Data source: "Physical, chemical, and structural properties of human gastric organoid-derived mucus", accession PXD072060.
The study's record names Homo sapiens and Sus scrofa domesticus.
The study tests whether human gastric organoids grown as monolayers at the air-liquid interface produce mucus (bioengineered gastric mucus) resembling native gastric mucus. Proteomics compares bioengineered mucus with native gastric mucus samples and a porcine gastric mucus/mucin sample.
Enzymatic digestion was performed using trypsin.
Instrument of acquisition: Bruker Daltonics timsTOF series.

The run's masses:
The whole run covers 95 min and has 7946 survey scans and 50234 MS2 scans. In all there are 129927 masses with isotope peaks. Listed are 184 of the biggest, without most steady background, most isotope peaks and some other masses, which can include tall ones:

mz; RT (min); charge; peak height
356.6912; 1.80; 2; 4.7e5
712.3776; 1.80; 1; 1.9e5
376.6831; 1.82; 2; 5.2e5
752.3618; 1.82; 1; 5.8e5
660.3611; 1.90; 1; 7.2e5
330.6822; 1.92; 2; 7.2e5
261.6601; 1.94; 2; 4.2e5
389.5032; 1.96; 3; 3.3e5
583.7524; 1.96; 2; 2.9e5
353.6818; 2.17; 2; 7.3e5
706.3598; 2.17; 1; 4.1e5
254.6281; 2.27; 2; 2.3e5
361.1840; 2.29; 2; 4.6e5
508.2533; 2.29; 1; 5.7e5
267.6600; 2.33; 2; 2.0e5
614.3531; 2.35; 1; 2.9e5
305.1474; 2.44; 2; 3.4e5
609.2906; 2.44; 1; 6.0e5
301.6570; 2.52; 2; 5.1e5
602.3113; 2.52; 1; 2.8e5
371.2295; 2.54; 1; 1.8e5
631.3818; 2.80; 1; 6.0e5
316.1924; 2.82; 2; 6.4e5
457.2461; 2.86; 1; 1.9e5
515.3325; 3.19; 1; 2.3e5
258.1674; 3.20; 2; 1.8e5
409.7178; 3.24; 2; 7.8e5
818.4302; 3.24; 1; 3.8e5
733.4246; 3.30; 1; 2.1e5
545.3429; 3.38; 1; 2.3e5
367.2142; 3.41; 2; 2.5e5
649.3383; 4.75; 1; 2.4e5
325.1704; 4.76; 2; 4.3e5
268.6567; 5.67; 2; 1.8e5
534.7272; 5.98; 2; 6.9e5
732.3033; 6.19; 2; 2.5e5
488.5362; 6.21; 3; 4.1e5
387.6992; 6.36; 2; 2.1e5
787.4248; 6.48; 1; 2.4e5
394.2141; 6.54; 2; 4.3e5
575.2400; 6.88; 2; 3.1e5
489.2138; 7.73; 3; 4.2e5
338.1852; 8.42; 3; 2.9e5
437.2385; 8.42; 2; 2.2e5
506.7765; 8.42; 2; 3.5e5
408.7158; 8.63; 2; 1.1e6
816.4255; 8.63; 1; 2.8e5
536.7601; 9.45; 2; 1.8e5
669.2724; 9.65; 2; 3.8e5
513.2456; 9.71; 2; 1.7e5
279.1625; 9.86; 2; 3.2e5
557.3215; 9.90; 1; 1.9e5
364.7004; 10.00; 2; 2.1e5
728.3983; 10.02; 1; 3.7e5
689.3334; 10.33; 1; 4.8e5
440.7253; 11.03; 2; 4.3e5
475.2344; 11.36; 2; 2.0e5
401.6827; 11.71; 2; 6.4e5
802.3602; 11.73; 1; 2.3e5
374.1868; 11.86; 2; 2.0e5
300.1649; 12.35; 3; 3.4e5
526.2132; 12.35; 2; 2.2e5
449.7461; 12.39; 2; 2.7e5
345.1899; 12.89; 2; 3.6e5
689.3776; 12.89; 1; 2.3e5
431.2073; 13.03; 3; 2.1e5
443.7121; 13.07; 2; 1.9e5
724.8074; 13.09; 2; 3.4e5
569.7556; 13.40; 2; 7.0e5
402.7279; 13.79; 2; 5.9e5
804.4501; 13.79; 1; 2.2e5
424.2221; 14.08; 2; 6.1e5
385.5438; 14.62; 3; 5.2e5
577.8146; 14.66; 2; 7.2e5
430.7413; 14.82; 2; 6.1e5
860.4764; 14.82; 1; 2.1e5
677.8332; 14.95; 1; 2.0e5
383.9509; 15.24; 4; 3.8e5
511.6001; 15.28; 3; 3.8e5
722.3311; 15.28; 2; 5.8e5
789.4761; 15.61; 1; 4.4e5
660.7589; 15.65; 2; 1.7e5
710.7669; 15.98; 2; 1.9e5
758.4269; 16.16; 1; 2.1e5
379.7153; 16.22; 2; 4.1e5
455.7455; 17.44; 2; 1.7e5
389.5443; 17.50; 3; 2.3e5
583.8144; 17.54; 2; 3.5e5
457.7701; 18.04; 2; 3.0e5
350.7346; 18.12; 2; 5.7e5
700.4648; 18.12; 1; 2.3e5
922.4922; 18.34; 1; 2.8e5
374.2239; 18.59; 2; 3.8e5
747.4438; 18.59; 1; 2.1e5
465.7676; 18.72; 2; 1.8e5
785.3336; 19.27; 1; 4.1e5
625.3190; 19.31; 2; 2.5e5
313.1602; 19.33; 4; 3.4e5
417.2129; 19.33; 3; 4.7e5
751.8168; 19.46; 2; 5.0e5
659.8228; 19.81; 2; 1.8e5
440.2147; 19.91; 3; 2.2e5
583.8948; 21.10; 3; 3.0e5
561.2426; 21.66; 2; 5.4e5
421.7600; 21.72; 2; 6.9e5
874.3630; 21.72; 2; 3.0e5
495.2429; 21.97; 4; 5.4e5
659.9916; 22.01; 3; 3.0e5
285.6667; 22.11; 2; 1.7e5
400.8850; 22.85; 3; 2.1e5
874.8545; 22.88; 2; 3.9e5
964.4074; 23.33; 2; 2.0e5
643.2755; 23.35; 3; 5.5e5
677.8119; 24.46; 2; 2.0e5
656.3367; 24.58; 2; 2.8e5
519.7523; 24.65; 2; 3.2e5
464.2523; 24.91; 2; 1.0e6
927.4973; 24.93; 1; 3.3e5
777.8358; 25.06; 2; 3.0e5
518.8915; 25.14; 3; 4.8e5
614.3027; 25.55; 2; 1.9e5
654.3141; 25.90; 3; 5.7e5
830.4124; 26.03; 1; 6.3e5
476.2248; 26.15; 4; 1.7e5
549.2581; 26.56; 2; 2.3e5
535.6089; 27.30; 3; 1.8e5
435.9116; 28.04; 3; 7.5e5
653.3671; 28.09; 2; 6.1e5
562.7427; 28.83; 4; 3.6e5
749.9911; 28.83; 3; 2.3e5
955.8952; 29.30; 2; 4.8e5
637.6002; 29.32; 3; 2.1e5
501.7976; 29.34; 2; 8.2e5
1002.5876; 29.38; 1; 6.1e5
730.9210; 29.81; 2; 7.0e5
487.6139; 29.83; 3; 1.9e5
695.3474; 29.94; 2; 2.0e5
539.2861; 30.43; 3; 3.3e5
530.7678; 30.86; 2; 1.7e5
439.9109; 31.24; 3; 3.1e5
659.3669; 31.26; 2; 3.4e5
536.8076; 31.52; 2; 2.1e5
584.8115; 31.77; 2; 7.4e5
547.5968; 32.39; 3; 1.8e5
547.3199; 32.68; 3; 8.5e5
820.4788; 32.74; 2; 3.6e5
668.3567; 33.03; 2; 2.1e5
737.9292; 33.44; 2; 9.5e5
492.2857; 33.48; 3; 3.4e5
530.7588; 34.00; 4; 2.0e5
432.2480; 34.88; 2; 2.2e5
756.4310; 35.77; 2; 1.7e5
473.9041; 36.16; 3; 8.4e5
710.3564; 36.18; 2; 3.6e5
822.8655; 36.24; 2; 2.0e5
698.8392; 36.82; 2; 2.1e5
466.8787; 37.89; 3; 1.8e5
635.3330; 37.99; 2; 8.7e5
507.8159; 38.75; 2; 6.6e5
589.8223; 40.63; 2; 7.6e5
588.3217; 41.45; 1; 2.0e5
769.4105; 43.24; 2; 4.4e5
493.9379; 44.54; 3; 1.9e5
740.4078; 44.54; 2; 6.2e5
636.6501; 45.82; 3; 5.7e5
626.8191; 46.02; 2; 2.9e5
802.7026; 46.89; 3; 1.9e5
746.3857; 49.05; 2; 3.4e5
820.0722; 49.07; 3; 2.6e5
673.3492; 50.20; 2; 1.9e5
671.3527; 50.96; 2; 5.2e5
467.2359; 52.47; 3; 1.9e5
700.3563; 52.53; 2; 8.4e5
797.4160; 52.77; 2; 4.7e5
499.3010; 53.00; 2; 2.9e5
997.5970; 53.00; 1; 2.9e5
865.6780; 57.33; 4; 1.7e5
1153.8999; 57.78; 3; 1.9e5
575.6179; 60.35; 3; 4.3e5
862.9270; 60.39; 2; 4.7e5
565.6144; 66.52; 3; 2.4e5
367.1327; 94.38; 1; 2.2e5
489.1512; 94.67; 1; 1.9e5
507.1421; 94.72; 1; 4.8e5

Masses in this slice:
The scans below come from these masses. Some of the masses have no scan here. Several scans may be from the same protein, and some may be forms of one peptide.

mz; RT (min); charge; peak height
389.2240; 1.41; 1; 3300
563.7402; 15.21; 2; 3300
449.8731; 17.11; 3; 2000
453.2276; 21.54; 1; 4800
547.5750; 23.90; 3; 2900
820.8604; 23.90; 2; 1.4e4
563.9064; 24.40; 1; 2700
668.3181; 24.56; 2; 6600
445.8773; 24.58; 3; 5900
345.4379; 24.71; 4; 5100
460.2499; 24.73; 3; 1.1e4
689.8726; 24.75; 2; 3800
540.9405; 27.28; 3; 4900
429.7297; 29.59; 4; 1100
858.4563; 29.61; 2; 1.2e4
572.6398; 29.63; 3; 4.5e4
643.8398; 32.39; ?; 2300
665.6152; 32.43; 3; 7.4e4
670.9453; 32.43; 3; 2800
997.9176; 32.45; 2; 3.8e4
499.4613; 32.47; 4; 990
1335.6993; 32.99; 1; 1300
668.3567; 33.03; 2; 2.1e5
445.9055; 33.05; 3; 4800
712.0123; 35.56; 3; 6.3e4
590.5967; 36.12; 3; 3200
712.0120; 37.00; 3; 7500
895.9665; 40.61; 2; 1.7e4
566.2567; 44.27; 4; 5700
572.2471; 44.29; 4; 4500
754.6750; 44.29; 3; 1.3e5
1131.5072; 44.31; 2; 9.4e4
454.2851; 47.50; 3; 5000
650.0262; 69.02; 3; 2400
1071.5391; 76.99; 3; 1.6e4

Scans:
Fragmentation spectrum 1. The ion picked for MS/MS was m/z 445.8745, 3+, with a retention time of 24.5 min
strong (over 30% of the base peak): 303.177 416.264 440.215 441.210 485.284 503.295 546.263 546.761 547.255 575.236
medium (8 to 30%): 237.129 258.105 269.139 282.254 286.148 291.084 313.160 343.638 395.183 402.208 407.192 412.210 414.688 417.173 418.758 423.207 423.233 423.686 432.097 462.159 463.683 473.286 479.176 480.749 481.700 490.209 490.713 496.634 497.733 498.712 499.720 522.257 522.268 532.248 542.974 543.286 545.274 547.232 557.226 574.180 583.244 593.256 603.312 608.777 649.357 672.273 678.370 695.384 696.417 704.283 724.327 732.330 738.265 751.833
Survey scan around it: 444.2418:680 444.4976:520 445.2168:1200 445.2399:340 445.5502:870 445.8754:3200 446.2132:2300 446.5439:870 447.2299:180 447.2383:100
Peak identities: 303.177: y2, 416.264: y3, 503.295: y4, 441.210: y7^2, 498.712: y8^2, 547.255: y9^2, 286.148: y2-17, 485.284: y4-18, 490.209: y8-17^2, 490.713: y8-17^2 isotope
Proposed peptide: ELPDPQESIQR with an aluminium ion in place of three protons (+23.958 Da); the site is not settled
Posterior probability: 90%

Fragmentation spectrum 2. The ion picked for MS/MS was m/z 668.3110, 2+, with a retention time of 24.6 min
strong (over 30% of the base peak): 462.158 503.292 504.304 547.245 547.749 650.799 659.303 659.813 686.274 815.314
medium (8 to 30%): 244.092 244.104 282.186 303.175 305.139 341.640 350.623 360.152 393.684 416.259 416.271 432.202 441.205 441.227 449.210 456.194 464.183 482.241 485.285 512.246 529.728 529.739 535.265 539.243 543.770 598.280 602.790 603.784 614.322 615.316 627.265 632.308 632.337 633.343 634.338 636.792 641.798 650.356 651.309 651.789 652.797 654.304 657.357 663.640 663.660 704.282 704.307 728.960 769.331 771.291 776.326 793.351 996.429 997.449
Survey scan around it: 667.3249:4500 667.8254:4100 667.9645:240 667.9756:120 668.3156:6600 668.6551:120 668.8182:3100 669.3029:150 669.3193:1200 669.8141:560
The same neutral mass as scan 1, at another charge and at about the same time. A modification may sit on another residue here, which would move the fragments between the two sites. The peaks in common include scan 1's y2, y3, y4 and y9^2.
Peak identities: 303.175: y2, 416.259: y3, 503.292: y4, 632.337: y5, 996.429: y8, 547.245: y9^2, 603.784: y10^2, 704.282: b6, 485.285: y4-18, 614.322: y5-18, 615.316: y5-17, 686.274: b6-18, 815.314: b7-18, 659.303: precursor-18^2, 462.158: int. PD(al)PQ
Proposed peptide: ELPDPQESIQR with an aluminium ion in place of three protons (+23.958 Da) (unlocalised)
Posterior probability: 90%

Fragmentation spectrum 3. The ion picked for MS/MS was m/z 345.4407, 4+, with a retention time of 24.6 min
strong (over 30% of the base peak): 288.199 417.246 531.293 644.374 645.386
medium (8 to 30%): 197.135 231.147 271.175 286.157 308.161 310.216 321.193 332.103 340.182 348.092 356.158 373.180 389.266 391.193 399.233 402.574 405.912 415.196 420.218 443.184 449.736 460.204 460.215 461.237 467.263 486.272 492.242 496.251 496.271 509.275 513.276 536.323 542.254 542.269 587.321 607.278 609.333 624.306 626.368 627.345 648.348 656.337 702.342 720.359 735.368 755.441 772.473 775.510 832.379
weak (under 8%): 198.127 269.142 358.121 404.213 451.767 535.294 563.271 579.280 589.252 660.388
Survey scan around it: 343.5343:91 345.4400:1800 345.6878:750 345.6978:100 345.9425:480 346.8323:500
Peak identities: 288.199: y2, 417.246: y3, 531.293: y4, 644.374: y5, 772.473: y6, 460.204: b4, 607.278: b5, 735.368: b6, 271.175: y2-17, 399.233: y3-18, 513.276: y4-18, 626.368: y5-18, 627.345: y5-17, 755.441: y6-17, 451.767: y7-17^2, 509.275: y8-17^2, 443.184: b4-17, 589.252: b5-18, 579.280: a5
Proposed peptide: KDTDFKLNELR
Posterior probability: 99%

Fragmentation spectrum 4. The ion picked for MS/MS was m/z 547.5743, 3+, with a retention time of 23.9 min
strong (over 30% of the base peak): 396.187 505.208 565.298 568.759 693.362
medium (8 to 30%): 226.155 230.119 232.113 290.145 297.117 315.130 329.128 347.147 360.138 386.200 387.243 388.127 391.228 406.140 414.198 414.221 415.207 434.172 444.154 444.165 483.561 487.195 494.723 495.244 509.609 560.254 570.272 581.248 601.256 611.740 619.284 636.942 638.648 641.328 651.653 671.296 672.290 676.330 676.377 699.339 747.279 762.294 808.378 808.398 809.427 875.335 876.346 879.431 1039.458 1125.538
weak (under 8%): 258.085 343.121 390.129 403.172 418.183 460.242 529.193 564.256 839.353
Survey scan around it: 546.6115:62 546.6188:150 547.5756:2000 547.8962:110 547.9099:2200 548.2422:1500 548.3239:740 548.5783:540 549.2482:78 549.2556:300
Peak identities: 391.228: y3, 565.298: y5, 693.362: y6, 808.378: y7, 879.431: y8, 1039.458: y9, 568.759: y10^2, 406.140: b4, 505.208: b5, 762.294: b7, 226.155: y2-18, 676.330: y6-17, 396.187: y7-17^2, 388.127: b4-18, 487.195: b5-18, 315.130: int. ADQ, 329.128: int. PC(cam)A, 444.154: int. PC(cam)AD
Proposed peptide: SASC(cam)VPC(cam)ADQSSFPK
Posterior probability: 99%

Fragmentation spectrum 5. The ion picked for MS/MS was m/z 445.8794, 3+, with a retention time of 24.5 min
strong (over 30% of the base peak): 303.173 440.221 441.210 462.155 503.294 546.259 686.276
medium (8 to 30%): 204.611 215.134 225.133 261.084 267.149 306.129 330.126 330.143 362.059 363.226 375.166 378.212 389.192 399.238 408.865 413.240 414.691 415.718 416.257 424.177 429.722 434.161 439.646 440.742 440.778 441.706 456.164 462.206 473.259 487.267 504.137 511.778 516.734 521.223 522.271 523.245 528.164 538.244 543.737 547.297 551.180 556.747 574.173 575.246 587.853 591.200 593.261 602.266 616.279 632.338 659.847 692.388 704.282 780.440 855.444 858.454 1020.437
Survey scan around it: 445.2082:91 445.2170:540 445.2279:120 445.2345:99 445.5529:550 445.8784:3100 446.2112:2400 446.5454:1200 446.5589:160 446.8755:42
Peak identities: 303.173: y2, 416.257: y3, 503.294: y4, 632.338: y5, 704.282: b6, 399.238: y3-17, 538.244: y9-18^2, 686.276: b6-18, 462.155: int. PD(al)PQ, 591.200: int. PD(al)PQE
Proposed peptide: ELPDPQESIQR, carrying an aluminium ion in place of three protons (+23.958 Da) at an undetermined site
Posterior probability: 40%

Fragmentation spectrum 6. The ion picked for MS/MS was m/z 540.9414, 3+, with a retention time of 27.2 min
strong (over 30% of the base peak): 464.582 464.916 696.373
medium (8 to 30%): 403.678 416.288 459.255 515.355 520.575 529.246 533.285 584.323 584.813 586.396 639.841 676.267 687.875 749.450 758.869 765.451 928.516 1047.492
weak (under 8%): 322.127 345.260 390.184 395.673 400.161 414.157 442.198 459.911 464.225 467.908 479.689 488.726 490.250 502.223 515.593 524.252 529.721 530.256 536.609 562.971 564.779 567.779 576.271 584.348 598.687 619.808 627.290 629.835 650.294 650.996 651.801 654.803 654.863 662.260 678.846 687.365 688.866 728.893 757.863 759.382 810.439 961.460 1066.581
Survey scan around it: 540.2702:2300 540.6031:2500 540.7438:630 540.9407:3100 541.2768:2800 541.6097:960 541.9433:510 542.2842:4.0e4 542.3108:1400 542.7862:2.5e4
Peak identities: none
Proposed peptide: not identified

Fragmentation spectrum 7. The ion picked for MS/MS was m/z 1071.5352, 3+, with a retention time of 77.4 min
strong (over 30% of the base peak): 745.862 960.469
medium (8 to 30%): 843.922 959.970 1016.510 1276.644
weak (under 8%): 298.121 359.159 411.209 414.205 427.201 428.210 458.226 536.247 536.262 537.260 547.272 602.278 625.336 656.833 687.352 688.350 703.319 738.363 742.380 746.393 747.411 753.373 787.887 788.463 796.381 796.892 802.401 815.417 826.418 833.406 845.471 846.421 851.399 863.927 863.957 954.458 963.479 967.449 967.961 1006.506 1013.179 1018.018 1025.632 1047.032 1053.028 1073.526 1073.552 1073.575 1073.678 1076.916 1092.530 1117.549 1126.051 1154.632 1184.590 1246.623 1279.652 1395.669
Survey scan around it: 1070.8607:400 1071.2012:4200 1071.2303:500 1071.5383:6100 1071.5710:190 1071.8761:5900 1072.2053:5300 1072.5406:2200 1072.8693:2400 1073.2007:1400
Peak identities: 802.401: y7, 1184.590: y21^2, 1053.028: b18^2, 1018.018: y19-18^2, 826.418: b7-18, 1246.623: b22-17^2
Proposed peptide: LLIEMEDWEGGKVKAIYEGFTVQNEANK picked at isotope +1
Posterior probability: 50%
Also possible: GDRSFPSSGRSAFISTSLFSGPHLGTVQC(cam)R picked at isotope +1 (confidence 15%)
Different peptides fit this precursor.

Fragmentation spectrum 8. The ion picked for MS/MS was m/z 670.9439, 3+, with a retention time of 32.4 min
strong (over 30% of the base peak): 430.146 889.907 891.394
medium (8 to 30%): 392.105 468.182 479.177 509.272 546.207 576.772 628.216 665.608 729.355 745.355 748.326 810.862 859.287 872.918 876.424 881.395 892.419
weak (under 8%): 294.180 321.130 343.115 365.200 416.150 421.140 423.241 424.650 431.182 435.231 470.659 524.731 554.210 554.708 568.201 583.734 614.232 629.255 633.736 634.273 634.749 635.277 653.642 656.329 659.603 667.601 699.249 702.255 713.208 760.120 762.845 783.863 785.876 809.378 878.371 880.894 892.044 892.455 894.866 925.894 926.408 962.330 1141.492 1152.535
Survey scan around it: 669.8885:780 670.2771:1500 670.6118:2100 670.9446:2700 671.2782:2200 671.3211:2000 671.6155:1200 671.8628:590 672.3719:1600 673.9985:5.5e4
Peak identities: 294.180: y2, 509.272: y5, 729.355: y7, 876.424: y8, 1152.535: y10, 576.772: y10^2, 925.894: y16^2, 392.105: b3, 859.287: b7, 430.146: b7^2, 568.201: b9^2, 713.208: b6-17, 421.140: b7-18^2, 468.182: int. SNHE
Proposed peptide: C(cam)AC(cam)SNHEP(ox)YFGYSGAFK
Posterior probability: 35%

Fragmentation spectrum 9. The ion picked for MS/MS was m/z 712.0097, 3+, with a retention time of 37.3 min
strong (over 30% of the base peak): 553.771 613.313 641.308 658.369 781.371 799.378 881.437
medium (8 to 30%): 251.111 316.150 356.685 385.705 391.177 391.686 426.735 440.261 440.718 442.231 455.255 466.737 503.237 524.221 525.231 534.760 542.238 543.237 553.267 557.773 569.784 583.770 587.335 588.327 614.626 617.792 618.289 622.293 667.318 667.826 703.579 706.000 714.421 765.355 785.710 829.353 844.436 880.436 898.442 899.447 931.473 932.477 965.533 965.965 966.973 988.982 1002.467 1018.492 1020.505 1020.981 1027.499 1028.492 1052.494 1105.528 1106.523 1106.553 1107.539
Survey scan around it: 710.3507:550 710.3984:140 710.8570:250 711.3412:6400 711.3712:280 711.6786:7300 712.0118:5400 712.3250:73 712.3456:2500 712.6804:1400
Peak identities: 1105.528: y8, 553.267: y8^2, 617.792: y9^2, 898.442: b7, 1027.499: b8, 880.436: b7-18, 881.437: b7-17, 440.718: b7-18^2, 553.771: y8^2 isotope, 618.289: y9^2 isotope, 899.447: b7 isotope, 1106.523: y8 isotope
Proposed peptide: EVQQRQEENERQM(ox)QQR picked at isotope +2
Posterior probability: 45%

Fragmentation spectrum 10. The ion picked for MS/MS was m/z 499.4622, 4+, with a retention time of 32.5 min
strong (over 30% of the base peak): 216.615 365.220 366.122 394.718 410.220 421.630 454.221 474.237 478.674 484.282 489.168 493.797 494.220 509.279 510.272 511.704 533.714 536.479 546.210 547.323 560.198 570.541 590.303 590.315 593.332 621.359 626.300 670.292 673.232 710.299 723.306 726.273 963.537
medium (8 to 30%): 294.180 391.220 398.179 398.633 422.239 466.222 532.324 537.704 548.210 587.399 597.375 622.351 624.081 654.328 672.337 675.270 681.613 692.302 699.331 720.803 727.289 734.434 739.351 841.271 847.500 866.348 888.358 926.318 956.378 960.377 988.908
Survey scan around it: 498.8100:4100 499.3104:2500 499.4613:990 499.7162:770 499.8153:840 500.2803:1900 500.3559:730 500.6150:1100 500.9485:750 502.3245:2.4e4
Peak identities: 294.180: y2, 365.220: y3, 422.239: y4, 509.279: y5, 672.337: y6, 478.674: b8^2, 560.198: b9^2, 654.328: y6-18, 841.271: b7-18, 421.630: b7-17^2
Proposed peptide: C(cam)AC(cam)SNHEPYFGYSGAFK
Posterior probability: 90%

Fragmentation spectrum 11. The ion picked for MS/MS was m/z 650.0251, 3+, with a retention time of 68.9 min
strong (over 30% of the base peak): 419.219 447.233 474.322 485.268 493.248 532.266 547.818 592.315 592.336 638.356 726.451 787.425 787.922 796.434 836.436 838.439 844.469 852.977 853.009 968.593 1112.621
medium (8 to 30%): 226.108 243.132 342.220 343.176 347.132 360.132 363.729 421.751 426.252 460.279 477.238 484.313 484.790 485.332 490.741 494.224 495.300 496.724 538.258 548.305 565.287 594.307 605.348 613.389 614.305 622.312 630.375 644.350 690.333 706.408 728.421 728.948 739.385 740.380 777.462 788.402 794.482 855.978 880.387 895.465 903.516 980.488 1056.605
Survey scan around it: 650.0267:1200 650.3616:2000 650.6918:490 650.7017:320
Peak identities: 493.248: y4, 592.315: y5, 739.385: y6, 836.436: y7, 447.233: y8^2, 980.488: y9
Proposed peptide: ENVLRILESGPFVSC(cam)VK picked at isotope +1
Posterior probability: 80%

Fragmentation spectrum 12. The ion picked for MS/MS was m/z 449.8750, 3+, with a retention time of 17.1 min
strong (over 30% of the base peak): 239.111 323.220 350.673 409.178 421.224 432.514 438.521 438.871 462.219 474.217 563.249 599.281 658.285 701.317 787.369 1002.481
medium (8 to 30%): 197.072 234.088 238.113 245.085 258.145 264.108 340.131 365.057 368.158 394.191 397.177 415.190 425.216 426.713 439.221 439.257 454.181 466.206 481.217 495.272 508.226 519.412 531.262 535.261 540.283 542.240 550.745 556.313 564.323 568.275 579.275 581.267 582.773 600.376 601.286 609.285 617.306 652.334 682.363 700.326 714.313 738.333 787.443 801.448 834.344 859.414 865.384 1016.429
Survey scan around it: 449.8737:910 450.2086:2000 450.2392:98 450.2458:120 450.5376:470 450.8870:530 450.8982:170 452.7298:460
Peak identities: 462.219: y4, 599.281: y5, 700.326: y6, 350.673: y6^2, 787.369: y7, 394.191: y7^2, 581.267: y10^2, 508.226: b8^2
Proposed peptide: WC(cam)TISTHEAN(deam)K
Posterior probability: 80%

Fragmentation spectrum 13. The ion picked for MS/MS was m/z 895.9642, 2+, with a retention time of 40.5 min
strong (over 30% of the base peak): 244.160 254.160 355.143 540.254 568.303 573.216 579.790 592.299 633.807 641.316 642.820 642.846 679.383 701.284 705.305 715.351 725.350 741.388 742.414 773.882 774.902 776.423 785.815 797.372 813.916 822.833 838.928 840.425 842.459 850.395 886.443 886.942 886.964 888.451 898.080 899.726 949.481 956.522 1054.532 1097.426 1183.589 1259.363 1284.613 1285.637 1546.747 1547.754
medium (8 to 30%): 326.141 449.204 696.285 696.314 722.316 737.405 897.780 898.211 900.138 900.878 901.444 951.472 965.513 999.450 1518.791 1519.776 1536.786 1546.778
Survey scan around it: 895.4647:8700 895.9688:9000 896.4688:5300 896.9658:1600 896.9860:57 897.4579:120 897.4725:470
Peak identities: none
Proposed peptide: no confident match

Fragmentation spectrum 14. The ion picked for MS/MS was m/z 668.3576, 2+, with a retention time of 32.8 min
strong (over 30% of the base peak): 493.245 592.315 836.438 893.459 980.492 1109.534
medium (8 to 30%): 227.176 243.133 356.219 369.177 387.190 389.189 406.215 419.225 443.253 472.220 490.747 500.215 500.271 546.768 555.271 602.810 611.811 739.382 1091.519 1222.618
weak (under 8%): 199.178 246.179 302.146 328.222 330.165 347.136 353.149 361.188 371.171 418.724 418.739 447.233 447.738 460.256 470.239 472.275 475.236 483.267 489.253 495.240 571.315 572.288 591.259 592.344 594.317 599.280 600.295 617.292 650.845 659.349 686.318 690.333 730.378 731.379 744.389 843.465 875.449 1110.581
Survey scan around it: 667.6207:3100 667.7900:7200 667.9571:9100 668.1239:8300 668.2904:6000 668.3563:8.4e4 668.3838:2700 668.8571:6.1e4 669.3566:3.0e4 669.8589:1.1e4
Peak identities: 246.179: y2, 406.215: y3, 493.245: y4, 592.315: y5, 739.382: y6, 836.438: y7, 418.724: y7^2, 893.459: y8, 447.233: y8^2, 980.492: y9, 490.747: y9^2, 1109.534: y10, 555.271: y10^2, 1222.618: y11, 611.811: y11^2, 227.176: b2, 356.219: b3, 443.253: b4, 500.271: b5, 744.389: b7, 843.465: b8, 389.189: y3-17, 475.236: y4-18, 361.188: y6-18^2, 875.449: y8-18, 1091.519: y10-18, 602.810: y11-18^2, 199.178: a2, 328.222: a3, 472.275: a5, 659.349: precursor-18^2, 243.133: int. LE, 330.165: int. LES, 387.190: int. LESG, 591.259: int. PFVSC(cam), 690.333: int. PFVSC(cam)V
Proposed peptide: ILESGPFVSC(cam)VK
Posterior probability: 99%

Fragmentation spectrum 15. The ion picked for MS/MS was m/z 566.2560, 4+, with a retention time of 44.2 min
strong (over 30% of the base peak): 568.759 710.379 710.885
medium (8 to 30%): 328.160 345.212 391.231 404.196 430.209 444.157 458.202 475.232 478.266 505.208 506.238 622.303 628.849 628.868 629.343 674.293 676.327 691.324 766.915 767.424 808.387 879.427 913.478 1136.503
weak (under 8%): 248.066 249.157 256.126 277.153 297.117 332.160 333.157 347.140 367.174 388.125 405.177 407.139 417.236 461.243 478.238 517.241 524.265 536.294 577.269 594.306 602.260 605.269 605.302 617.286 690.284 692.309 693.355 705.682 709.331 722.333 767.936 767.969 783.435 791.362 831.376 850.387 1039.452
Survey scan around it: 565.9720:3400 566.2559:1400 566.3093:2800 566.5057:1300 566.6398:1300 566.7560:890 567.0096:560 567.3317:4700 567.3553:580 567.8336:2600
Relative to scan 4, this peptide measures about 621.29 Da heavier. Recurring here: scan 4's y3, y6, y7, y8, y9 and y10^2.
Peak identities: 391.231: y3, 478.266: y4, 693.355: y6, 808.387: y7, 879.427: y8, 1039.452: y9, 1136.503: y10, 568.759: y10^2, 328.160: b4, 475.232: b5, 622.303: b6, 709.331: b7, 461.243: y4-17, 676.327: y6-17, 791.362: y7-17, 458.202: b5-17, 605.269: b6-17, 691.324: b7-18, 692.309: b7-17, 850.387: b9-17, 594.306: a6, 332.160: int. SFP, 333.157: int. ANF, 347.140: int. SC(cam)V, 404.196: int. AANF, 444.157: int. PC(cam)AD
Proposed peptide: AAANFFSASC(cam)VPC(cam)ADQSSFPK
Posterior probability: 99%

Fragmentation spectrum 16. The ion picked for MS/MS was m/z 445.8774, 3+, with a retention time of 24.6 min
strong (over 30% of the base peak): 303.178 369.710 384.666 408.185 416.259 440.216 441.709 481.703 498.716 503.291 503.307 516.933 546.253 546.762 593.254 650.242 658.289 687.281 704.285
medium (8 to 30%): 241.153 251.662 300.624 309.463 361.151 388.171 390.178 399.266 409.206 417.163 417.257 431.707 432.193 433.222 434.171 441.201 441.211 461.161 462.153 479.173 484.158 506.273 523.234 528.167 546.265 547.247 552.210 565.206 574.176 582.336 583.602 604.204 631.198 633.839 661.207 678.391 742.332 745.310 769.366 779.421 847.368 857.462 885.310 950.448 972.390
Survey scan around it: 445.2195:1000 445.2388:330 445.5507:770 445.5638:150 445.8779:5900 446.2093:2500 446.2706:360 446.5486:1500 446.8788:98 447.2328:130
The same neutral mass as scan 2, at another charge and at about the same time. The peaks in common include scan 2's b6, y2, y3, y4 and y9^2.
Peak identities: 303.178: y2, 416.259: y3, 503.291: y4, 857.462: y7, 498.716: y8^2, 547.247: y9^2, 479.173: b4, 704.285: b6, 461.161: b4-18
Proposed peptide: ELPDPQESIQR with an aluminium ion in place of three protons (+23.958 Da) (unlocalised)
Posterior probability: 90%

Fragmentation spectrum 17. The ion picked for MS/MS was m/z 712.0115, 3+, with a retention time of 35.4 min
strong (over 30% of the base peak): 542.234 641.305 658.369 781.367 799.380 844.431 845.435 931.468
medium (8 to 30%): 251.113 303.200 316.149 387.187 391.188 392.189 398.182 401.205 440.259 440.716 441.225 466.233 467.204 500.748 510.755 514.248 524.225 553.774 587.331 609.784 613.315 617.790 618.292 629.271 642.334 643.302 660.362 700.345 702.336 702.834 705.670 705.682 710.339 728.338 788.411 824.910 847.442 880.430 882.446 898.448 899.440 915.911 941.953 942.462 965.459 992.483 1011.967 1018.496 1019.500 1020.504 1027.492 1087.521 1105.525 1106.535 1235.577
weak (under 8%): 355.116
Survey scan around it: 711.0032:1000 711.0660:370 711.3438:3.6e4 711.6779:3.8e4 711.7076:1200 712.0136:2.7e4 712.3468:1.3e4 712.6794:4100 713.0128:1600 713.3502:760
Peak identities: 1105.525: y8, 617.790: y9^2, 898.448: b7, 1027.492: b8, 514.248: b8^2, 1087.521: y8-18, 880.430: b7-18, 705.670: precursor-17^3, 618.292: y9^2 isotope, 1106.535: y8 isotope
Proposed peptide: EVQQRQEENERQM(ox)QQR picked at isotope +2
Posterior probability: 35%

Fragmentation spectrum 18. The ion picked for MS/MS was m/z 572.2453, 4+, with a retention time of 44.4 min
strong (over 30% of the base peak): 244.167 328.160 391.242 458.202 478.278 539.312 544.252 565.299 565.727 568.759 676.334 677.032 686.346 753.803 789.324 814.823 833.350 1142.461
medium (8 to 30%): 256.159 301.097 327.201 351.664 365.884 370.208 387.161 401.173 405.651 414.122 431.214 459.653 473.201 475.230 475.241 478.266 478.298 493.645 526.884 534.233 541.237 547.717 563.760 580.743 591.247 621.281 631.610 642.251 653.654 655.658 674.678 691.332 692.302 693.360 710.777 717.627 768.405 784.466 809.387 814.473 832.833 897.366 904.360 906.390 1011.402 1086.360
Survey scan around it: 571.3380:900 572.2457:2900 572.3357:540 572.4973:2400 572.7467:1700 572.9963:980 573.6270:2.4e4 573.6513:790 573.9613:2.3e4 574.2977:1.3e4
Against scan 15, the neutral mass is about 23.96 Da heavier. The peaks in common include that scan's b4, b5, y4 and y6. Moved by the same mass, divided by the ion's charge: scan 15's y10^2 to 580.743.
Peak identities: 244.167: y2, 478.266: y4, 565.299: y5, 693.360: y6, 580.743: y10^2, 753.803: y13^2, 789.324: y14^2, 832.833: y15^2, 328.160: b4, 475.230: b5, 676.334: y6-17, 1142.461: y10-18, 897.366: y16-18^2, 458.202: b5-17, 691.332: b7-18, 692.302: b7-17
Proposed peptide: AAANFFSASC(cam)VPC(cam)ADQSSFPK + an aluminium ion in place of three protons (+23.958 Da) (site open)
Posterior probability: 90%

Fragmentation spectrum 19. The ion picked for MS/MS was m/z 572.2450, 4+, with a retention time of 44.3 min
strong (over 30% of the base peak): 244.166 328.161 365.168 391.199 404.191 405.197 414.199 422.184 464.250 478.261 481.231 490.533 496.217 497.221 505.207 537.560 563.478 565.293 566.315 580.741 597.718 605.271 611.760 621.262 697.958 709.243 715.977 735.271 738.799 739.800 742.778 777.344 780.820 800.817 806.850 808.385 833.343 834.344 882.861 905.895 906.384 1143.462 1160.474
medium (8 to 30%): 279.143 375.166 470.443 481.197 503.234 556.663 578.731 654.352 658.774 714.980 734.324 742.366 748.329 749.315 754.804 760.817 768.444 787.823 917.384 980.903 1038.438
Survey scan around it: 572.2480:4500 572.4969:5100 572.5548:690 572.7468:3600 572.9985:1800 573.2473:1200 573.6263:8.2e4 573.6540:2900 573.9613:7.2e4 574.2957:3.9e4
Peak identities: 244.166: y2, 478.261: y4, 565.293: y5, 1160.474: y10, 580.741: y10^2, 906.384: y16^2, 328.161: b4, 621.262: y11-18^2, 780.820: y14-17^2, 605.271: b6-17, 404.191: int. AANF, 496.217: int. NFFS
Proposed peptide: AAANFFSASC(cam)VPC(cam)ADQSSFPK with an aluminium ion in place of three protons (+23.958 Da) (unlocalised)
Posterior probability: 40%

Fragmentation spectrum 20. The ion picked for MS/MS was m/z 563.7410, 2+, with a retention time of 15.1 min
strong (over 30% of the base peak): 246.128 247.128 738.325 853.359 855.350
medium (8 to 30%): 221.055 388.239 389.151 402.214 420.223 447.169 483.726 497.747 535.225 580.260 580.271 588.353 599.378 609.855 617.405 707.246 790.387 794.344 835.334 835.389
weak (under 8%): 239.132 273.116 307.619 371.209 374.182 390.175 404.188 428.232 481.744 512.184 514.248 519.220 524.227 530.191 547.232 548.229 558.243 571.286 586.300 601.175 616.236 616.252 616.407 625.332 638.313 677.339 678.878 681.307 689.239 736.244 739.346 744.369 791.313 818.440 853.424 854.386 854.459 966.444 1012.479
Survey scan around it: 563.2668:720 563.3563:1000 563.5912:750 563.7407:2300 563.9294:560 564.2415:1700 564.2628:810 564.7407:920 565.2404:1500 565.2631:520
Peak identities: 420.223: y3, 580.260: y4, 681.307: y5, 738.325: y6, 853.359: y7, 966.444: y8, 483.726: y8^2, 389.151: b3, 707.246: b6, 835.334: y7-18, 689.239: b6-18, 246.128: a2
Proposed peptide: C(cam)IDGTC(cam)IC(cam)K
Posterior probability: 99%

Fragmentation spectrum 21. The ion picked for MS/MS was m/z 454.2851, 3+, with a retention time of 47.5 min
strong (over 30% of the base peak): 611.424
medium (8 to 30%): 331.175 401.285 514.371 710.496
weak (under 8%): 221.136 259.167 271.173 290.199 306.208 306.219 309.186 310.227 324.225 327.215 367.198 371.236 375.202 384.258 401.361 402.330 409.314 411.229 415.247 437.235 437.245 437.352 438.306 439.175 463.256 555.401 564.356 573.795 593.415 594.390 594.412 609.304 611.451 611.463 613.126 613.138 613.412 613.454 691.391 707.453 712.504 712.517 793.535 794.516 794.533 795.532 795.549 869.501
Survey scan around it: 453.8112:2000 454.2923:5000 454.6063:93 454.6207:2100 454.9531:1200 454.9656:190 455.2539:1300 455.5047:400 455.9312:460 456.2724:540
Peak identities: 401.285: y3, 514.371: y4, 611.424: y5, 306.219: y5^2, 710.496: y6, 271.173: y2-17, 384.258: y3-17, 594.390: y5-17
Proposed peptide: HELSAIVPLIIR
Posterior probability: 90%

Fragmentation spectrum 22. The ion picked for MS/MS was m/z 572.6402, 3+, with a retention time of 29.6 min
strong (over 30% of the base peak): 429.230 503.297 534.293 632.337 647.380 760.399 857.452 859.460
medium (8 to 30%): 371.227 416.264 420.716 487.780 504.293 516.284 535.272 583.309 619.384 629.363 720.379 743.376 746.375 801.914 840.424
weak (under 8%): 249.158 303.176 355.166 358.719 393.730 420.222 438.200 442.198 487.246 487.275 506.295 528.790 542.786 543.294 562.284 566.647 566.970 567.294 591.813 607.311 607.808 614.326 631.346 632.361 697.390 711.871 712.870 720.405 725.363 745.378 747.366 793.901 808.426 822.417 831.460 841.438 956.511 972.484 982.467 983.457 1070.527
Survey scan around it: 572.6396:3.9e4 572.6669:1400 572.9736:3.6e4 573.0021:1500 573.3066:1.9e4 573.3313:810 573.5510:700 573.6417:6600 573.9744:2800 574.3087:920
Compared with scan 16, this peptide measures about 380.29 Da heavier. Recurring here: that scan's y2, y3, y4 and y7. Moved by the same mass: that scan's b4 to 859.460 (b7 here).
Peak identities: 303.176: y2, 416.264: y3, 503.297: y4, 632.337: y5, 760.399: y6, 857.452: y7, 429.230: y7^2, 972.484: y8, 535.272: y9^2, 591.813: y10^2, 720.379: y12^2, 801.914: y13^2, 534.293: b4, 647.380: b5, 859.460: b7, 956.511: b8, 542.786: b9^2, 607.311: b10^2, 614.326: y5-18, 743.376: y6-17, 840.424: y7-17, 420.222: y7-18^2, 420.716: y7-17^2, 711.871: y12-17^2, 516.284: b4-18, 629.363: b5-18, 841.438: b7-18, 249.158: a2, 619.384: a5, 831.460: a7, 566.970: precursor-17^3, 355.166: int. PQE, 438.200: int. PDPQ, 442.198: int. PQES, 607.808: b10^2 isotope
Proposed peptide: LYKELPDPQESIQR
Posterior probability: 99%

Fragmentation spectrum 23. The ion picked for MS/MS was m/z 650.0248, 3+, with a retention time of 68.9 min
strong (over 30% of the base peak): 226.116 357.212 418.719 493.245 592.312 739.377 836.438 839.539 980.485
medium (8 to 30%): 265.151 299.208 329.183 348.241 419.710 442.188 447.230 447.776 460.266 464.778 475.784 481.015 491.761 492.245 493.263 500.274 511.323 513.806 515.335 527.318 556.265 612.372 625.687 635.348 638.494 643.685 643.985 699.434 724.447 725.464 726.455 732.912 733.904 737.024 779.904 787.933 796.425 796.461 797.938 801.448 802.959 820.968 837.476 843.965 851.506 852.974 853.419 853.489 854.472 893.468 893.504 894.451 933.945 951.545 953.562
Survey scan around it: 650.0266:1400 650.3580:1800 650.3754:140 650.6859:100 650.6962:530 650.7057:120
Peak identities: 493.245: y4, 592.312: y5, 739.377: y6, 836.438: y7, 418.719: y7^2, 893.468: y8, 447.230: y8^2, 980.485: y9, 843.965: y15-17^2, 643.685: precursor-18^3
Proposed peptide: ENVLRILESGPFVSC(cam)VK picked at isotope +1
Posterior probability: 85%

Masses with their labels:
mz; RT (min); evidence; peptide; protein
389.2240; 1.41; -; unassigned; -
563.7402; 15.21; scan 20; C(cam)IDGTC(cam)IC(cam)K; Complement factor I (A0A4X1UZG4)
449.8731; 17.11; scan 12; WC(cam)TISTHEAN(deam)K (uncertain); TF of Bos taurus, a contaminant, if the peptide is right
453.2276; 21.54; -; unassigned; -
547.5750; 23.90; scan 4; SASC(cam)VPC(cam)ADQSSFPK; TF of Bos taurus, a contaminant
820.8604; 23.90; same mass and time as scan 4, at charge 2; SASC(cam)VPC(cam)ADQSSFPK; TF of Bos taurus, a contaminant
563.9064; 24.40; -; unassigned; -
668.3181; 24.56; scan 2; ELPDPQESIQR with an aluminium ion in place of three protons (+23.958 Da); the site is not settled; TF of Bos taurus, a contaminant
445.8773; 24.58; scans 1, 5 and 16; ELPDPQESIQR plus an aluminium ion in place of three protons (+23.958 Da), site not determined; TF of Bos taurus, a contaminant
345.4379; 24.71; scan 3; KDTDFKLNELR; TF of Bos taurus, a contaminant
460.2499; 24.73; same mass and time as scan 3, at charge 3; KDTDFKLNELR; TF of Bos taurus, a contaminant
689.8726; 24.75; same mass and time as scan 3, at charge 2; KDTDFKLNELR; TF of Bos taurus, a contaminant
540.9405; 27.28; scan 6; unassigned; -
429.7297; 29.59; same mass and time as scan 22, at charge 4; LYKELPDPQESIQR; TF of Bos taurus, a contaminant
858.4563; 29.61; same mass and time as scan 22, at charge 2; LYKELPDPQESIQR; TF of Bos taurus, a contaminant
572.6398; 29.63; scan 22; LYKELPDPQESIQR; TF of Bos taurus, a contaminant
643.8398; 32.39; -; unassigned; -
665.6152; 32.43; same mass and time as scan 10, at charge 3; C(cam)AC(cam)SNHEPYFGYSGAFK; TF of Bos taurus, a contaminant
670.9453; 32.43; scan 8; C(cam)AC(cam)SNHEP(ox)YFGYSGAFK (only a guess); TF of Bos taurus, a contaminant, if the peptide is right
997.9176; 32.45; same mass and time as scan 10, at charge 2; C(cam)AC(cam)SNHEPYFGYSGAFK; TF of Bos taurus, a contaminant
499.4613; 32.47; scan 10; C(cam)AC(cam)SNHEPYFGYSGAFK; TF of Bos taurus, a contaminant
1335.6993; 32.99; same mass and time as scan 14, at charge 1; ILESGPFVSC(cam)VK; TF of Bos taurus, a contaminant
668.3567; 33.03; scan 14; ILESGPFVSC(cam)VK; TF of Bos taurus, a contaminant
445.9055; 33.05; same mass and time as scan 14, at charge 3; ILESGPFVSC(cam)VK; TF of Bos taurus, a contaminant
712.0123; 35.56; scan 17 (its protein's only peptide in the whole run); EVQQRQEENERQM(ox)QQR picked at isotope +2 (only a guess); Nitric oxide associated 1 (A0A8D1CBJ8), if the peptide is right (rests on one peptide)
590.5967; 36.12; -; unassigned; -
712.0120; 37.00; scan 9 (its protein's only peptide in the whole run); EVQQRQEENERQM(ox)QQR picked at isotope +2 (only a guess); Nitric oxide associated 1 (A0A8D1CBJ8), if the peptide is right (rests on one peptide)
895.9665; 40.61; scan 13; unassigned; -
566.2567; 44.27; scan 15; AAANFFSASC(cam)VPC(cam)ADQSSFPK; TF of Bos taurus, a contaminant
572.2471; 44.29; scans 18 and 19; AAANFFSASC(cam)VPC(cam)ADQSSFPK + an aluminium ion in place of three protons (+23.958 Da) (site open); TF of Bos taurus, a contaminant
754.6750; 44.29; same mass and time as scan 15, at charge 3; AAANFFSASC(cam)VPC(cam)ADQSSFPK; TF of Bos taurus, a contaminant
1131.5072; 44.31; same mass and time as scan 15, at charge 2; AAANFFSASC(cam)VPC(cam)ADQSSFPK; TF of Bos taurus, a contaminant
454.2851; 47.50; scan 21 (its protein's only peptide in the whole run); HELSAIVPLIIR; ZSWIM4 (rests on one peptide)
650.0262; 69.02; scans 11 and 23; ENVLRILESGPFVSC(cam)VK picked at isotope +1; TF of Bos taurus, a contaminant
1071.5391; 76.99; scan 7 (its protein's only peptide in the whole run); LLIEMEDWEGGKVKAIYEGFTVQNEANK picked at isotope +1 (uncertain); Fibrinogen beta chain (A0A8D0Z5X4), if the peptide is right (rests on one peptide)

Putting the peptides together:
- Scans 1, 2, 3, 4, 10, 14, 15, 16, 18, 22 and 23: 8 peptides of Serotransferrin (TF, Q29443, Bos taurus), a common contaminant. These scans cover residues 43-59, 121-131, 153-187 and 200-216 of its 704 residues. Scans 5, 8, 11, 12 and 19 may belong here too.